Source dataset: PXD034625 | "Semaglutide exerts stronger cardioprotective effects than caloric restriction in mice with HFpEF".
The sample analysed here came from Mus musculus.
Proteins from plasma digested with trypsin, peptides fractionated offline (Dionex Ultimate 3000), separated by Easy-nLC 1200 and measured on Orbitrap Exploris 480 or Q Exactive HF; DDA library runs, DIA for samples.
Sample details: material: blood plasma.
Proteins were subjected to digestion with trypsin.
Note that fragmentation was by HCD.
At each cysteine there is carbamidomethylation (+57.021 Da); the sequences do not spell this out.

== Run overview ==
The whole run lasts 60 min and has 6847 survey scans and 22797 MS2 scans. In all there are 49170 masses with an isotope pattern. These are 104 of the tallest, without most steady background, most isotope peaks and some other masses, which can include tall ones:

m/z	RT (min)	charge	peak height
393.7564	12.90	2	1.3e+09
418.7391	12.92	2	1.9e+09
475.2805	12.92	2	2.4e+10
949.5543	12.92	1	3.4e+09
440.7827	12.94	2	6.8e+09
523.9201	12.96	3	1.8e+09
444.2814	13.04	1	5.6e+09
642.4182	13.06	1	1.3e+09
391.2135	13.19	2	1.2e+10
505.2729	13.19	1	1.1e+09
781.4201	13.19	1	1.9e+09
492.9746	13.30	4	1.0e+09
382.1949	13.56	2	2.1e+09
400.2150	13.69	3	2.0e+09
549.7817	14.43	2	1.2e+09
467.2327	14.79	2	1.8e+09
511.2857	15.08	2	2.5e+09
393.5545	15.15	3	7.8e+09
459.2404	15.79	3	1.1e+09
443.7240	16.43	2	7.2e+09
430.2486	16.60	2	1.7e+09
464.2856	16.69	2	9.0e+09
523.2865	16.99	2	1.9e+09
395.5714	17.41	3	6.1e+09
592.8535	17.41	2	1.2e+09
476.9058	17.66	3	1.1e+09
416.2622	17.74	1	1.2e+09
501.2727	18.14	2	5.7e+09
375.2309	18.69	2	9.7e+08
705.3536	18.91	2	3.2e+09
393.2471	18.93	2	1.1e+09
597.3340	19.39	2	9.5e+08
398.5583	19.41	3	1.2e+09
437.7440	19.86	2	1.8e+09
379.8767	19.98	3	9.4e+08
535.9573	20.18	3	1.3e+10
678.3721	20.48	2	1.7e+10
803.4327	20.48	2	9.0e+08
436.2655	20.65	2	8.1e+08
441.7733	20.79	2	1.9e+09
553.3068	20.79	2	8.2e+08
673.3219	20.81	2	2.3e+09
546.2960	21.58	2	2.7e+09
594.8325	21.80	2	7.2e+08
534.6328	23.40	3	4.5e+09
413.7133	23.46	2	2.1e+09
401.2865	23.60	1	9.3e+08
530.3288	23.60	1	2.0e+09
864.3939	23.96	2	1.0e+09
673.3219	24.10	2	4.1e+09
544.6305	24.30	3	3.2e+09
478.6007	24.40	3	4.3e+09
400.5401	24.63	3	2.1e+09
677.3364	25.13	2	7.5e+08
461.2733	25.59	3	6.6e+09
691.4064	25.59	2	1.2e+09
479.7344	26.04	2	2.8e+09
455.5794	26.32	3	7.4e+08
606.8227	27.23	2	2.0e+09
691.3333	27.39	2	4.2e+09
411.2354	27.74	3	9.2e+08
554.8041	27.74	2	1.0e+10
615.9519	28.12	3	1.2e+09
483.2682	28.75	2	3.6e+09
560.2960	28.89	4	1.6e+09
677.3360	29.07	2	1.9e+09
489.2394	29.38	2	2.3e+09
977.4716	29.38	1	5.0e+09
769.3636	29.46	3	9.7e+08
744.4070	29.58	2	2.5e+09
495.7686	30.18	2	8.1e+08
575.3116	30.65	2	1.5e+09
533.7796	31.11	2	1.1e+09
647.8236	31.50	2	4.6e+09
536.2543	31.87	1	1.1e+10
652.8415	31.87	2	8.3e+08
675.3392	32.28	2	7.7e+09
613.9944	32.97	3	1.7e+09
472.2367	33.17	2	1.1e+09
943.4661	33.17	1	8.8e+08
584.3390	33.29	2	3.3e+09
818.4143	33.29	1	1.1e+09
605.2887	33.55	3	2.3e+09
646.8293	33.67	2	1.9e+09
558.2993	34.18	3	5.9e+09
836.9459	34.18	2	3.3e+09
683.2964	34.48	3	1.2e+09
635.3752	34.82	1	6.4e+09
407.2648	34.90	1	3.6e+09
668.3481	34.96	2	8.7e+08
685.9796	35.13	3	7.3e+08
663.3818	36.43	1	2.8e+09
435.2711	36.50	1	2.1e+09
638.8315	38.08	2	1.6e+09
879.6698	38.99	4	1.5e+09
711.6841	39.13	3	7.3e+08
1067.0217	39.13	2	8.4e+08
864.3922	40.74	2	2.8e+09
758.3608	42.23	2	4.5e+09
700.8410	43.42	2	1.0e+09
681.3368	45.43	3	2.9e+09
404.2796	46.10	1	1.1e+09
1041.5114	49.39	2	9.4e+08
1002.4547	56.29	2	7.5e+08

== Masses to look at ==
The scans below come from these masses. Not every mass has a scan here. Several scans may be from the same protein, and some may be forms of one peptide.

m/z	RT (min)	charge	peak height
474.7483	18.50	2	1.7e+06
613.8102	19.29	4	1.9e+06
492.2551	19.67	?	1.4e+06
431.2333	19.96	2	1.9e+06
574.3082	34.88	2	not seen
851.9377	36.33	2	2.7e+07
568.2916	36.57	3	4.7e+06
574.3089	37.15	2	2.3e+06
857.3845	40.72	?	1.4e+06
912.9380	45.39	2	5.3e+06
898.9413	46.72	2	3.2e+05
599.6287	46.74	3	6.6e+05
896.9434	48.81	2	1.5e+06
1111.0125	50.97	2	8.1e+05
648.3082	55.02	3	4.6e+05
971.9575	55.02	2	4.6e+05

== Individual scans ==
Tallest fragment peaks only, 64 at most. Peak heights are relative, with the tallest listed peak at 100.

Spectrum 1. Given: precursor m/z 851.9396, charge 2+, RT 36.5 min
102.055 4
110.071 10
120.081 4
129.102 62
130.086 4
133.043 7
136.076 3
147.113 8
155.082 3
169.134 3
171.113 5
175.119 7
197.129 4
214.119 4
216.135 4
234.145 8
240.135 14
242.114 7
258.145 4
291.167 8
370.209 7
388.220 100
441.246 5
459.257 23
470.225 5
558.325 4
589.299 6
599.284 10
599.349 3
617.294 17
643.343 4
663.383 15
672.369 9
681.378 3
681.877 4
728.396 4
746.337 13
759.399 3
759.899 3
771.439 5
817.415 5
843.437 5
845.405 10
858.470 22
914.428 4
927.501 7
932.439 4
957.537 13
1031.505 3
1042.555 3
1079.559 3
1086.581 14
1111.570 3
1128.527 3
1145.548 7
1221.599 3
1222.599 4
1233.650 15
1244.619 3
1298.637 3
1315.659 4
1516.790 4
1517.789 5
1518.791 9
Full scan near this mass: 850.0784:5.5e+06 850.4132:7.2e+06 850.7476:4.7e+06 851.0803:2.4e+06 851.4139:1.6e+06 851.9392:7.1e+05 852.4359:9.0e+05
Fragment ions: 147.113 y1+, 234.145 y2+, 291.167 y3+, 388.220 y4+, 459.257 y5+, 558.325 y6+, 672.369 y7+, 771.439 y8+, 858.470 y9+, 957.537 y10+, 1086.581 y11+, 1233.650 y12+, 681.378 y13++, 470.225 b4+, 617.294 b5+, 746.337 b6+, 845.405 b7+, 932.439 b8+, 1031.505 b9+, 1145.548 b10+, 1244.619 b11+, 1315.659 b12+, 129.102 y1-H2O+, 130.086 y1-NH3+, 216.135 y2-H2O+, 370.209 y4-H2O+, 441.246 y5-H2O+, 599.284 b5-H2O+, 914.428 b8-H2O+, 1128.527 b10-NH3+, 1298.637 b12-NH3+, 589.299 a5+, 817.415 a7+, 155.082 internal PG, 171.113 internal VA, 214.119 internal VN, 240.135 internal EK-H2O, 242.114 internal PGS, 258.145 internal EK, 102.055 E immonium, 120.081 F immonium, 681.877 y13++ isotope
Best match: (-17.03)-QTEKFEVSVNVAPGSK
P(correct): 99%
Other contenders: none close
From: Inter alpha-trypsin inhibitor, heavy chain 4 (Itih4, A6X935)

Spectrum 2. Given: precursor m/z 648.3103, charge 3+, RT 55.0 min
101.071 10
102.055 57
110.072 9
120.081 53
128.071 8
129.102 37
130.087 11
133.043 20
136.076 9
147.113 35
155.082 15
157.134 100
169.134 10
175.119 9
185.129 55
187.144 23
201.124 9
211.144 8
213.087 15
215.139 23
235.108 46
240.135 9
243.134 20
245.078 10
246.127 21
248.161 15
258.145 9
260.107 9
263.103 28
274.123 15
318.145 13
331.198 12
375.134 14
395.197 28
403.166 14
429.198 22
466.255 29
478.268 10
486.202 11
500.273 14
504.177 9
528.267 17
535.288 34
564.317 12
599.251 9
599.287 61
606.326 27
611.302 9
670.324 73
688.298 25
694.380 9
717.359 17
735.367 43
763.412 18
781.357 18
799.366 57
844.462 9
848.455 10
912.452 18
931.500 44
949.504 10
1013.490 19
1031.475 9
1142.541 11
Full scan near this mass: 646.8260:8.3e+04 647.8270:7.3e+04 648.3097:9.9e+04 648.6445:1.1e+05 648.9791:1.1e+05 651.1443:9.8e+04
Fragment ions: 147.113 y1+, 248.161 y2+, 395.197 y3+, 599.287 y5+, 670.324 y6+, 799.366 y7+, 912.452 y8+, 1013.490 y9+, 1142.541 y10+, 185.129 b2+, 429.198 b4+, 528.267 b5+, 688.298 b6+, 1031.475 b9+, 129.102 y1-H2O+, 130.087 y1-NH3+, 331.198 y3-CH4SO+, 478.268 y4-CH4SO+, 535.288 y5-CH4SO+, 606.326 y6-CH4SO+, 735.367 y7-CH4SO+, 781.357 y7-H2O+, 848.455 y8-CH4SO+, 949.504 y9-CH4SO+, 157.134 a2+, 500.273 a5+, 187.144 internal TI-CO, 215.139 internal TI, 243.134 internal LE, 245.078 internal ED, 246.127 internal CI-CO, 260.107 internal VC, 274.123 internal CI, 375.134 internal DVC, 403.166 internal CIE, 504.177 internal EDVC, 102.055 E immonium, 120.081 F immonium, 133.043 C(cam) immonium
Best match: ALEDVCIETIEAGFM(+15.99)TK
P(correct): 99%
Other contenders: none close
From: Isocitrate dehydrogenase [NADP] cytoplasmic (Idh1, O88844)

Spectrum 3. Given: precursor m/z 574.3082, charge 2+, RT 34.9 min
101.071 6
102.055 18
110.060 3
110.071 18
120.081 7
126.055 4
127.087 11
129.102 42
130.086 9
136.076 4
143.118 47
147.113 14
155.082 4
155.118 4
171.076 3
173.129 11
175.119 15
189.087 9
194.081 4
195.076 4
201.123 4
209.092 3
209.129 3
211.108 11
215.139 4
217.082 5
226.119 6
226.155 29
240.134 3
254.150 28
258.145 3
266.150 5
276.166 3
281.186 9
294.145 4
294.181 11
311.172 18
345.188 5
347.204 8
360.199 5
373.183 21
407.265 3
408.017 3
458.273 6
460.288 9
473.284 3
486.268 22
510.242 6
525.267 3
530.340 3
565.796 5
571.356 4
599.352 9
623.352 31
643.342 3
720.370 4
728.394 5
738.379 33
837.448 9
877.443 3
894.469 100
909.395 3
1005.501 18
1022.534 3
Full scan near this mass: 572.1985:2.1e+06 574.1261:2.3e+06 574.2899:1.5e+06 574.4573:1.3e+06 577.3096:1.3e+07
Fragment ions: 175.119 y1+, 276.166 y2+, 347.204 y3+, 460.288 y4+, 623.352 y5+, 738.379 y6+, 837.448 y7+, 894.469 y8+, 1022.534 y9+, 254.150 b2+, 311.172 b3+, 525.267 b5+, 720.370 y6-H2O+, 877.443 y8-NH3+, 1005.501 y9-NH3+, 294.145 b3-NH3+, 226.155 a2+, 565.796 precursor-NH3++, 101.071 Q immonium, 136.076 Y immonium
Best match: (+26.02)-VQGVDYLATR
P(correct): 85%
Other contenders: none close
From: Inter alpha-trypsin inhibitor, heavy chain 4 (Itih4, A6X935)

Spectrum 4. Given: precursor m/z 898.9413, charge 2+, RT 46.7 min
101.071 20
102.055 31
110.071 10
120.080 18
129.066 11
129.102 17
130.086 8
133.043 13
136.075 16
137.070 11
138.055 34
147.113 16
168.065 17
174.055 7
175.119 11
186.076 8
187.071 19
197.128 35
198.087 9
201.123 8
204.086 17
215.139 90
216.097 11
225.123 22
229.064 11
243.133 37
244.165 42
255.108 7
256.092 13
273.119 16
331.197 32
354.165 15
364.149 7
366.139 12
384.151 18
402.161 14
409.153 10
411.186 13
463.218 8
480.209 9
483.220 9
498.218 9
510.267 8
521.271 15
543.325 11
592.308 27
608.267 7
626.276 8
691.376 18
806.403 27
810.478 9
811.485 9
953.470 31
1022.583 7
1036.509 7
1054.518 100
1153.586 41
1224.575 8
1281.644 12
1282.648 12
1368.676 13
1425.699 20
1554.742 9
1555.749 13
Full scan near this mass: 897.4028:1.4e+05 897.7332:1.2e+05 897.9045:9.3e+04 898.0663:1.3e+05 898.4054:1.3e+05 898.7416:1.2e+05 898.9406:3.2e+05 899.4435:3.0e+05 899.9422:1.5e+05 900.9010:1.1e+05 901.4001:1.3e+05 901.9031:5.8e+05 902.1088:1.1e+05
Fragment ions: 147.113 y1+, 244.165 y2+, 331.197 y3+, 521.271 y4+, 592.308 y5+, 691.376 y6+, 806.403 y7+, 953.470 y8+, 1054.518 y9+, 1153.586 y10+, 1281.644 y11+, 1368.676 y12+, 1425.699 y13+, 1554.742 y14+, 243.133 b2+, 129.102 y1-H2O+, 130.086 y1-NH3+, 1036.509 y9-H2O+, 225.123 b2-H2O+, 354.165 b3-H2O+, 411.186 b4-H2O+, 498.218 b5-H2O+, 626.276 b6-H2O+, 102.055 a1+, 215.139 a2+, 187.071 internal EG, 198.087 internal SQ-H2O, 201.123 internal VT, 216.097 internal SQ, 255.108 internal GSQ-H2O, 273.119 internal GSQ, 364.149 internal TFD, 402.161 internal EGSQ, 463.218 internal VTFD, 101.071 Q immonium, 120.080 F immonium, 1282.648 y11+ isotope, 1555.749 y14+ isotope
Best match: EIEGSQVTFDVAW(+3.99)SPK
P(correct): 90%
Other contenders: none close
From: Di-N-acetylchitobiase (Ctbs, Q8R242)

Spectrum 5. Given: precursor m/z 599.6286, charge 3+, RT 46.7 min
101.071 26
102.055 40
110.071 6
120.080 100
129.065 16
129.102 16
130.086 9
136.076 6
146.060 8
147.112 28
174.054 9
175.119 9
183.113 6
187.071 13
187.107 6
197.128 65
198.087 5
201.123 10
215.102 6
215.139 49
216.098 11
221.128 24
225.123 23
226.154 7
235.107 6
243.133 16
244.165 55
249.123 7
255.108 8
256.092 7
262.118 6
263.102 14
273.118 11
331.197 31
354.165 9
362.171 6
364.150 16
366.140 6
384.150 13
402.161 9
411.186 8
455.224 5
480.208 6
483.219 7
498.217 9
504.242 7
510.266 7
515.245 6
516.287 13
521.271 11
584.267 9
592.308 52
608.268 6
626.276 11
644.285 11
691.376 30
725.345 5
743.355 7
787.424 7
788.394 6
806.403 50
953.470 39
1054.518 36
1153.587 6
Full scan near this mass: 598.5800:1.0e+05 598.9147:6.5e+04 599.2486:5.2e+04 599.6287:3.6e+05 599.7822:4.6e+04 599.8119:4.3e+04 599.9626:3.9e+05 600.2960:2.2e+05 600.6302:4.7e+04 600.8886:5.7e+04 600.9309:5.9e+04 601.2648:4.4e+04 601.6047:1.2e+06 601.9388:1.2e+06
The same neutral mass as scan 4, in a different charge state and at about the same time. Shared peaks include that scan's y3+, y4+, y5+, y6+, y7+, y8+, y9+ and y10+.
Fragment ions: 147.112 y1+, 244.165 y2+, 331.197 y3+, 521.271 y4+, 592.308 y5+, 691.376 y6+, 806.403 y7+, 953.470 y8+, 1054.518 y9+, 1153.587 y10+, 243.133 b2+, 644.285 b6+, 743.355 b7+, 129.102 y1-H2O+, 130.086 y1-NH3+, 226.154 y2-H2O+, 504.242 y4-NH3+, 788.394 y7-H2O+, 225.123 b2-H2O+, 354.165 b3-H2O+, 411.186 b4-H2O+, 498.217 b5-H2O+, 626.276 b6-H2O+, 725.345 b7-H2O+, 102.055 a1+, 215.139 a2+, 183.113 internal VT-H2O, 187.071 internal EG, 187.107 internal DV-CO, 198.087 internal SQ-H2O, 201.123 internal VT, 215.102 internal DV, 216.098 internal SQ, 221.128 internal TF-CO, 235.107 internal FD-CO, 249.123 internal TF, 255.108 internal GSQ-H2O, 262.118 internal AW(+3.99), 263.102 internal FD, 273.118 internal GSQ, 362.171 internal FDV, 364.150 internal TFD, 402.161 internal EGSQ, 101.071 Q immonium, 120.080 F immonium
Best match: EIEGSQVTFDVAW(+3.99)SPK
P(correct): 90%
Other contenders: none close
From: Di-N-acetylchitobiase (Ctbs, Q8R242)

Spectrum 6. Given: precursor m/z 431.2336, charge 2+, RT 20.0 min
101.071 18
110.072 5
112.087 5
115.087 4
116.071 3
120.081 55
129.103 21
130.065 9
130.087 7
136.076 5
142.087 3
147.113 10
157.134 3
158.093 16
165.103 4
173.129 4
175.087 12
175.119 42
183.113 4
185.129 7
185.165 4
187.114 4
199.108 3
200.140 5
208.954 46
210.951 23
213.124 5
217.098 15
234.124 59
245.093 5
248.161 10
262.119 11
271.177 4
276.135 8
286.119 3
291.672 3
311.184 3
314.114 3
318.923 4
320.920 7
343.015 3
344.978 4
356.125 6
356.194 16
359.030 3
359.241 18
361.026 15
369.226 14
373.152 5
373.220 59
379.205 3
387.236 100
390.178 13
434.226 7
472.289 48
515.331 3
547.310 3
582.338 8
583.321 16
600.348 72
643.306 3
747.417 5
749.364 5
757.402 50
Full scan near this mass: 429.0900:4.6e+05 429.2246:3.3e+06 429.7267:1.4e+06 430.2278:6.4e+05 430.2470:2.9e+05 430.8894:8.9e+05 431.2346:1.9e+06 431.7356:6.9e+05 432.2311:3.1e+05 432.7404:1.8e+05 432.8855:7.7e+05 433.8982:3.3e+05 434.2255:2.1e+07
Fragment ions: 175.119 y1+, 373.220 y3+, 472.289 y4+, 600.348 y5+, 747.417 y6+, 262.119 b2+, 390.178 b3+, 158.093 y1-NH3+, 356.194 y3-NH3+, 582.338 y5-H2O+, 583.321 y5-NH3+, 291.672 y5-H2O++, 245.093 b2-NH3+, 373.152 b3-NH3+, 234.124 a2+, 199.108 internal PT, 276.135 internal FQ, 101.071 Q immonium, 112.087 R-NH3 immonium, 120.081 F immonium
Best match: NFQVPTR
P(correct): 99%
Other contenders: none close
From: Tenascin XB (Tnxb, A0A5F8MPH8)

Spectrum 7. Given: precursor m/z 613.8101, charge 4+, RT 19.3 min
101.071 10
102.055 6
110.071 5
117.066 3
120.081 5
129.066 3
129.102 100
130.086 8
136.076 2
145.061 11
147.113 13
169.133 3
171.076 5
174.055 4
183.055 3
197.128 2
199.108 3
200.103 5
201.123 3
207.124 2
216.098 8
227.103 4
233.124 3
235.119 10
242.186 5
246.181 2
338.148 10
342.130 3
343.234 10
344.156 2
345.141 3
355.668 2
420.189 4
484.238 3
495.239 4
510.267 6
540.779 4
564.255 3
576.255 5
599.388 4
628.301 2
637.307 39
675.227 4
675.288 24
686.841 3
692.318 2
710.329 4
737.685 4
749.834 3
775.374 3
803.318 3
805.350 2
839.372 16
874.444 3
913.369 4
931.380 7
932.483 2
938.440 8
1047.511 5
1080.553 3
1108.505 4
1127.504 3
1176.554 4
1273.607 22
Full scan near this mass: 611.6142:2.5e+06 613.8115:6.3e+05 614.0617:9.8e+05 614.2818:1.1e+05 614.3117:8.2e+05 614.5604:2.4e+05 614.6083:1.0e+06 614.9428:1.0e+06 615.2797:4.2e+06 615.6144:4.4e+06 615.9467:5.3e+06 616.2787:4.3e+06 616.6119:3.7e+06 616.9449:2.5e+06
Fragment ions: 147.113 y1+, 246.181 y2+, 343.234 y3+, 599.388 y5+, 932.483 y7+, 1047.511 y8+, 1176.554 y9+, 1273.607 y10+, 637.307 y10++, 686.841 y11++, 737.685 y18+++, 242.186 b2+, 1080.553 b9+, 540.779 b9++, 129.102 y1-H2O+, 130.086 y1-NH3+, 628.301 y10-H2O++, 342.130 internal PED, 345.141 internal SQE, 495.239 internal PHLM(+15.99), 675.227 internal PEDW(+31.99)D, 710.329 internal PHLM(+15.99)SQ, 803.318 internal PEDW(+31.99)DK, 101.071 Q immonium, 102.055 E immonium, 110.071 H immonium
Best match: IKPHLM(+15.99)SQEVPEDW(+31.99)DKQPVK
P(correct): 75%
Other contenders: IKP(+15.99)HLMSQEVPEDW(+31.99)DKQPVK (prob. 5%); IKPH(+15.99)LMSQEVPEDW(+31.99)DKQPVK (prob. 5%)
The fragments leave the site open.
From: Protein disulfide-isomerase (P4hb, P09103)

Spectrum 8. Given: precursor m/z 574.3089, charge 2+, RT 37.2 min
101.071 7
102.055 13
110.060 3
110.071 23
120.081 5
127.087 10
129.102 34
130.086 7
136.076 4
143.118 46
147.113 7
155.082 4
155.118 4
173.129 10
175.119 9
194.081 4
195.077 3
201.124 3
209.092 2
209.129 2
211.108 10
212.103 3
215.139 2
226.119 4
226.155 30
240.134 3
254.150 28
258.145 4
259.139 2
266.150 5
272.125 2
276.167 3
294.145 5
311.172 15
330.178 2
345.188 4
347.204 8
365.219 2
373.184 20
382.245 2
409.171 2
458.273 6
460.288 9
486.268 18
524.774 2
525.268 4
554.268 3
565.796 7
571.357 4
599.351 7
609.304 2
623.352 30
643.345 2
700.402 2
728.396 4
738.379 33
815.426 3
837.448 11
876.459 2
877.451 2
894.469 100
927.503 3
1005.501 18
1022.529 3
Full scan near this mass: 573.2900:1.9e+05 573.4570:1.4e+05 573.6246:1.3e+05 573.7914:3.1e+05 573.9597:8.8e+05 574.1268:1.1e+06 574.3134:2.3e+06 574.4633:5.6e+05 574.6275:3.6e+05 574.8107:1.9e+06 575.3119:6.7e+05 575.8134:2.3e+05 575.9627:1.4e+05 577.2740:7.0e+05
Same precursor as scan 3, but 2 min later. Recurring here: that scan's y2+, y3+, y4+, y5+, y6+, y7+, y8+ and y9+.
Fragment ions: 175.119 y1+, 276.167 y2+, 347.204 y3+, 460.288 y4+, 623.352 y5+, 738.379 y6+, 837.448 y7+, 894.469 y8+, 1022.529 y9+, 254.150 b2+, 311.172 b3+, 525.268 b5+, 259.139 y2-NH3+, 330.178 y3-NH3+, 876.459 y8-H2O+, 1005.501 y9-NH3+, 294.145 b3-NH3+, 226.155 a2+, 565.796 precursor-NH3++, 272.125 internal GVD, 101.071 Q immonium, 136.076 Y immonium
Best match: (+26.02)-VQGVDYLATR
P(correct): 85%
Other contenders: none close
From: Inter alpha-trypsin inhibitor, heavy chain 4 (Itih4, A6X935)

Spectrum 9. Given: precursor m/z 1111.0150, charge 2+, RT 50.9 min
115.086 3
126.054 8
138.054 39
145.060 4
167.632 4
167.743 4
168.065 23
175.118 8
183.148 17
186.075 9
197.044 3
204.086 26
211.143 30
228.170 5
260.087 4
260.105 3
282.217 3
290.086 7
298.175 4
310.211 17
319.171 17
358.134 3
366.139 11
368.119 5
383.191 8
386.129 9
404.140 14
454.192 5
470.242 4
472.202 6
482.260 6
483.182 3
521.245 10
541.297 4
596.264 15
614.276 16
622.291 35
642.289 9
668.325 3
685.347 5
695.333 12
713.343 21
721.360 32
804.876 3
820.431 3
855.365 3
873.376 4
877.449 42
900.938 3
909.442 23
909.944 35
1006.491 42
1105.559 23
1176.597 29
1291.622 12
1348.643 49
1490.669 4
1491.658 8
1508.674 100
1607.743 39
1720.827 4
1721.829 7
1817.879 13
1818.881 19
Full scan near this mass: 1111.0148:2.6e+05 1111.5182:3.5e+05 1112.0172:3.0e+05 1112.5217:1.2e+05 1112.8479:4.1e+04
Fragment ions: no ion series assigned
Best match: none found

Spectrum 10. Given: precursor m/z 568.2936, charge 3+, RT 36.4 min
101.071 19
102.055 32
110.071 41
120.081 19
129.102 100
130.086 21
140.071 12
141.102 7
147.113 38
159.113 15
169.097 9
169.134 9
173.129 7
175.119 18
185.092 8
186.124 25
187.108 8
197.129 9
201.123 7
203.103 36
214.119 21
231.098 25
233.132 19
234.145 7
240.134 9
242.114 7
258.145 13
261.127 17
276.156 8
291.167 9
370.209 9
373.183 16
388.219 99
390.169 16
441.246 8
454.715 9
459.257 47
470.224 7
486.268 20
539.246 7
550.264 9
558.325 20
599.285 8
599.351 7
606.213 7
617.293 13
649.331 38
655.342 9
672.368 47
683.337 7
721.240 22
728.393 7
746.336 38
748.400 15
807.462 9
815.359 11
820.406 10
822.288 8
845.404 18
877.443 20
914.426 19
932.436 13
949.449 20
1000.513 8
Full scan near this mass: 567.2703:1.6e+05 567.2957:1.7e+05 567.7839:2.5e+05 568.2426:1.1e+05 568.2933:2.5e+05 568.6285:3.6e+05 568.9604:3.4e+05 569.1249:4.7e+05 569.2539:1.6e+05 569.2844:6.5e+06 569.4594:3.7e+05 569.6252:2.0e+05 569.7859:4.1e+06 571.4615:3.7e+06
Same neutral mass as scan 1, in a different charge state and at about the same time. Recurring here: that scan's b8+, y1+, y2+, y3+, y4+, y5+, y6+ and y7+.
Fragment ions: 147.113 y1+, 234.145 y2+, 291.167 y3+, 388.219 y4+, 459.257 y5+, 558.325 y6+, 672.368 y7+, 470.224 b4+, 617.293 b5+, 746.336 b6+, 845.404 b7+, 932.436 b8+, 129.102 y1-H2O+, 130.086 y1-NH3+, 370.209 y4-H2O+, 441.246 y5-H2O+, 655.342 y7-NH3+, 599.285 b5-H2O+, 914.426 b8-H2O+, 649.331 b12-H2O++, 185.092 a2+, 141.102 internal AP-CO, 159.113 internal VS-CO, 169.097 internal AP, 186.124 internal VN-CO, 187.108 internal VS, 203.103 internal TE-CO, 214.119 internal VN, 231.098 internal TE, 240.134 internal EK-H2O, 242.114 internal PGS, 258.145 internal EK, 101.071 Q immonium, 102.055 E immonium, 120.081 F immonium
Best match: (-17.03)-QTEKFEVSVNVAPGSK
P(correct): 99%
Other contenders: none close
From: Inter alpha-trypsin inhibitor, heavy chain 4 (Itih4, A6X935)

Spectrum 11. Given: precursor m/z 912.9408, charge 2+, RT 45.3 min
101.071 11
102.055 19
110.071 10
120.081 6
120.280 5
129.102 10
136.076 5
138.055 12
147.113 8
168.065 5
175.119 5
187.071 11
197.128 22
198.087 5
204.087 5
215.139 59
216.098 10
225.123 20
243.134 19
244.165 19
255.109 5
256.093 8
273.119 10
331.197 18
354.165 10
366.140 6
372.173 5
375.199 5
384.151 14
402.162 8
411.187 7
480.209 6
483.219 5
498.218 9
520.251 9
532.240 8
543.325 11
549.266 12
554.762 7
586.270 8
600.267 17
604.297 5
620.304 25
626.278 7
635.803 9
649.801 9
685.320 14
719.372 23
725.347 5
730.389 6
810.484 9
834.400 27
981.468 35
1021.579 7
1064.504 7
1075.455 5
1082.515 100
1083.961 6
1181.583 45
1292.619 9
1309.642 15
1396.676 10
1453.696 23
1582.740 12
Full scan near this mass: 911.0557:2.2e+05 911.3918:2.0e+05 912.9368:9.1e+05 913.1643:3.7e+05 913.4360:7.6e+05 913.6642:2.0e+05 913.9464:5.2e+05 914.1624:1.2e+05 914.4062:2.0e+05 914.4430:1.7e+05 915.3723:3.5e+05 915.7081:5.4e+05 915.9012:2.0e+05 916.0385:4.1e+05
Relative to scan 4, the neutral mass is about 28.00 Da heavier. Recurring here: that scan's b2+, y1+, y2+ and y3+. Moved by the same mass: scan 4's y4+ to 549.266, y5+ to 620.304, y6+ to 719.372, y7+ to 834.400, y8+ to 981.468.
Fragment ions: 147.113 y1+, 244.165 y2+, 331.197 y3+, 549.266 y4+, 620.304 y5+, 719.372 y6+, 834.400 y7+, 981.468 y8+, 1082.515 y9+, 1181.583 y10+, 1309.642 y11+, 1396.676 y12+, 1453.696 y13+, 1582.740 y14+, 243.134 b2+, 372.173 b3+, 129.102 y1-H2O+, 532.240 y4-NH3+, 1064.504 y9-H2O+, 1292.619 y11-NH3+, 225.123 b2-H2O+, 354.165 b3-H2O+, 411.187 b4-H2O+, 498.218 b5-H2O+, 626.278 b6-H2O+, 725.347 b7-H2O+, 102.055 a1+, 215.139 a2+, 187.071 internal EG, 198.087 internal SQ-H2O, 216.098 internal SQ, 255.109 internal GSQ-H2O, 273.119 internal GSQ, 402.162 internal EGSQ, 101.071 Q immonium, 120.081 F immonium
Best match: EIEGSQVTFDVAW(+31.99)SPK
P(correct): 90%
Other contenders: none close
From: Di-N-acetylchitobiase (Ctbs, Q8R242)

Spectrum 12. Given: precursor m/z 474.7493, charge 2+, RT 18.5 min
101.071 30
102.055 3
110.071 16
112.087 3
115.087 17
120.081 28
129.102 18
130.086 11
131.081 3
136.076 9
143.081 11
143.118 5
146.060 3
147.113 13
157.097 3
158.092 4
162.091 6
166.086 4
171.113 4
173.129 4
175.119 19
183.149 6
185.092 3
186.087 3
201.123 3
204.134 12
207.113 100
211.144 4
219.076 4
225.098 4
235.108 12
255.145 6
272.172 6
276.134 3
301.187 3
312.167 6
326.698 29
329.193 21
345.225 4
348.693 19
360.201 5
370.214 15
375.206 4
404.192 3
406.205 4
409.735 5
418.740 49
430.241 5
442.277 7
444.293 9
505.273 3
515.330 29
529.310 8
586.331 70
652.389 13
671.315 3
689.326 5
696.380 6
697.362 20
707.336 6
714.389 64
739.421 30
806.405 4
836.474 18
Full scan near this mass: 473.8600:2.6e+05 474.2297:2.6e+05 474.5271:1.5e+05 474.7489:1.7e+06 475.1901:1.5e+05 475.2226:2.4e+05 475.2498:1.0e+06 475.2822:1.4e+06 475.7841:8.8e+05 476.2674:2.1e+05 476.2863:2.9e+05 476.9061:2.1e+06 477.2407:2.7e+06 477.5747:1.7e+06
Fragment ions: 175.119 y1+, 272.172 y2+, 329.193 y3+, 442.277 y4+, 529.310 y5+, 586.331 y6+, 714.389 y7+, 235.108 b2+, 158.092 y1-NH3+, 255.145 y2-NH3+, 312.167 y3-NH3+, 696.380 y7-H2O+, 697.362 y7-NH3+, 348.693 y7-H2O++, 207.113 a2+, 143.118 internal LG-CO, 171.113 internal LG, 173.129 internal SL-CO, 186.087 internal QG, 201.123 internal SL, 276.134 internal FQ, 101.071 Q immonium, 112.087 R-NH3 immonium, 120.081 F immonium
Best match: SFQGSLGPR
P(correct): 99%
Other contenders: none close
From: ADAMTS-like protein 4 (Adamtsl4, Q80T21)
Probably co-isolated: IPSHAVVAR/2 at m/z 475.28, with 211.144 b2+, 345.225 y3+, 444.293 y4+, 515.330 y5+, 652.389 y6+, 739.421 y7+, 836.474 y8+

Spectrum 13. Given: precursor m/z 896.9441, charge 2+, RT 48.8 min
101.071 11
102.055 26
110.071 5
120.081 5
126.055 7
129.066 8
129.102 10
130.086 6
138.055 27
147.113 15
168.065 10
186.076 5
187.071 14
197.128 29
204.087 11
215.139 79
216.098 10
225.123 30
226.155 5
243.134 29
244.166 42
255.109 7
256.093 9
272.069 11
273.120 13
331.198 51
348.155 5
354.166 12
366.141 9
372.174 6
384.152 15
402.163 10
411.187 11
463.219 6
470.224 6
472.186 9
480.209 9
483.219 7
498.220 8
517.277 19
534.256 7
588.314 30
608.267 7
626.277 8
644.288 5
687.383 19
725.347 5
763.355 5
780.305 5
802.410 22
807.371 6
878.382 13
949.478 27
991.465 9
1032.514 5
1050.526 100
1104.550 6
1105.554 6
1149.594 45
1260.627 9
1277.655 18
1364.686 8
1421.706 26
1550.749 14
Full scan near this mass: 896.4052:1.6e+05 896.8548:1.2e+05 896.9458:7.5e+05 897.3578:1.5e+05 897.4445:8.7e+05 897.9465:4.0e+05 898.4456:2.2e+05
Compared with scan 5, the neutral mass is about 3.99 Da lighter. The peaks in common include scan 5's b2+, b6+, y1+, y2+ and y3+. Moved by the same mass: scan 5's y4+ to 517.277, y5+ to 588.314, y6+ to 687.383, y7+ to 802.410, y8+ to 949.478.
Fragment ions: 147.113 y1+, 244.166 y2+, 331.198 y3+, 517.277 y4+, 588.314 y5+, 687.383 y6+, 802.410 y7+, 949.478 y8+, 1050.526 y9+, 1149.594 y10+, 1277.655 y11+, 1364.686 y12+, 1421.706 y13+, 1550.749 y14+, 243.134 b2+, 372.174 b3+, 644.288 b6+, 991.465 b9+, 129.102 y1-H2O+, 130.086 y1-NH3+, 226.155 y2-H2O+, 1032.514 y9-H2O+, 1260.627 y11-NH3+, 225.123 b2-H2O+, 354.166 b3-H2O+, 411.187 b4-H2O+, 498.220 b5-H2O+, 626.277 b6-H2O+, 725.347 b7-H2O+, 102.055 a1+, 215.139 a2+, 187.071 internal EG, 216.098 internal SQ, 255.109 internal GSQ-H2O, 273.120 internal GSQ, 402.163 internal EGSQ, 463.219 internal VTFD, 101.071 Q immonium, 120.081 F immonium
Best match: EIEGSQVTFDVAWSPK
P(correct): 99%
Other contenders: none close
From: Di-N-acetylchitobiase (Ctbs, Q8R242)

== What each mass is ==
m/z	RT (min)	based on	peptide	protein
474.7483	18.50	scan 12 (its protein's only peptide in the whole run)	SFQGSLGPR	Adamtsl4 (rests on one peptide)
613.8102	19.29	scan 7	IKPHLM(+15.99)SQEVPEDW(+31.99)DKQPVK (site uncertain)	P4hb
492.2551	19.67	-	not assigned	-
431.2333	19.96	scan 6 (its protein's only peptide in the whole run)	NFQVPTR	Tnxb (rests on one peptide)
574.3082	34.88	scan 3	(+26.02)-VQGVDYLATR	Itih4
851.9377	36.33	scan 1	(-17.03)-QTEKFEVSVNVAPGSK	Itih4
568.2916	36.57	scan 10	(-17.03)-QTEKFEVSVNVAPGSK	Itih4
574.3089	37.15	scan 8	(+26.02)-VQGVDYLATR	Itih4
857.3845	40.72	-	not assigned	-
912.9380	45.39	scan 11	EIEGSQVTFDVAW(+31.99)SPK	Ctbs
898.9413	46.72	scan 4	EIEGSQVTFDVAW(+3.99)SPK	Ctbs
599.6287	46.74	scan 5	EIEGSQVTFDVAW(+3.99)SPK	Ctbs
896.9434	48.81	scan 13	EIEGSQVTFDVAWSPK	Ctbs
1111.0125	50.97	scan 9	not assigned	-
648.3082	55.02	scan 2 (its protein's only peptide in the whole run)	ALEDVCIETIEAGFM(+15.99)TK	Idh1 (rests on one peptide)
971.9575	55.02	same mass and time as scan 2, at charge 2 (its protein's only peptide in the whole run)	ALEDVCIETIEAGFM(+15.99)TK	Idh1 (rests on one peptide)

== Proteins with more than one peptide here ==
- Scans 1, 3, 8 and 10: 2 peptides of Inter alpha-trypsin inhibitor, heavy chain 4 (Itih4, A6X935). These scans cover residues 124-139 and 911-920 of its 942 residues.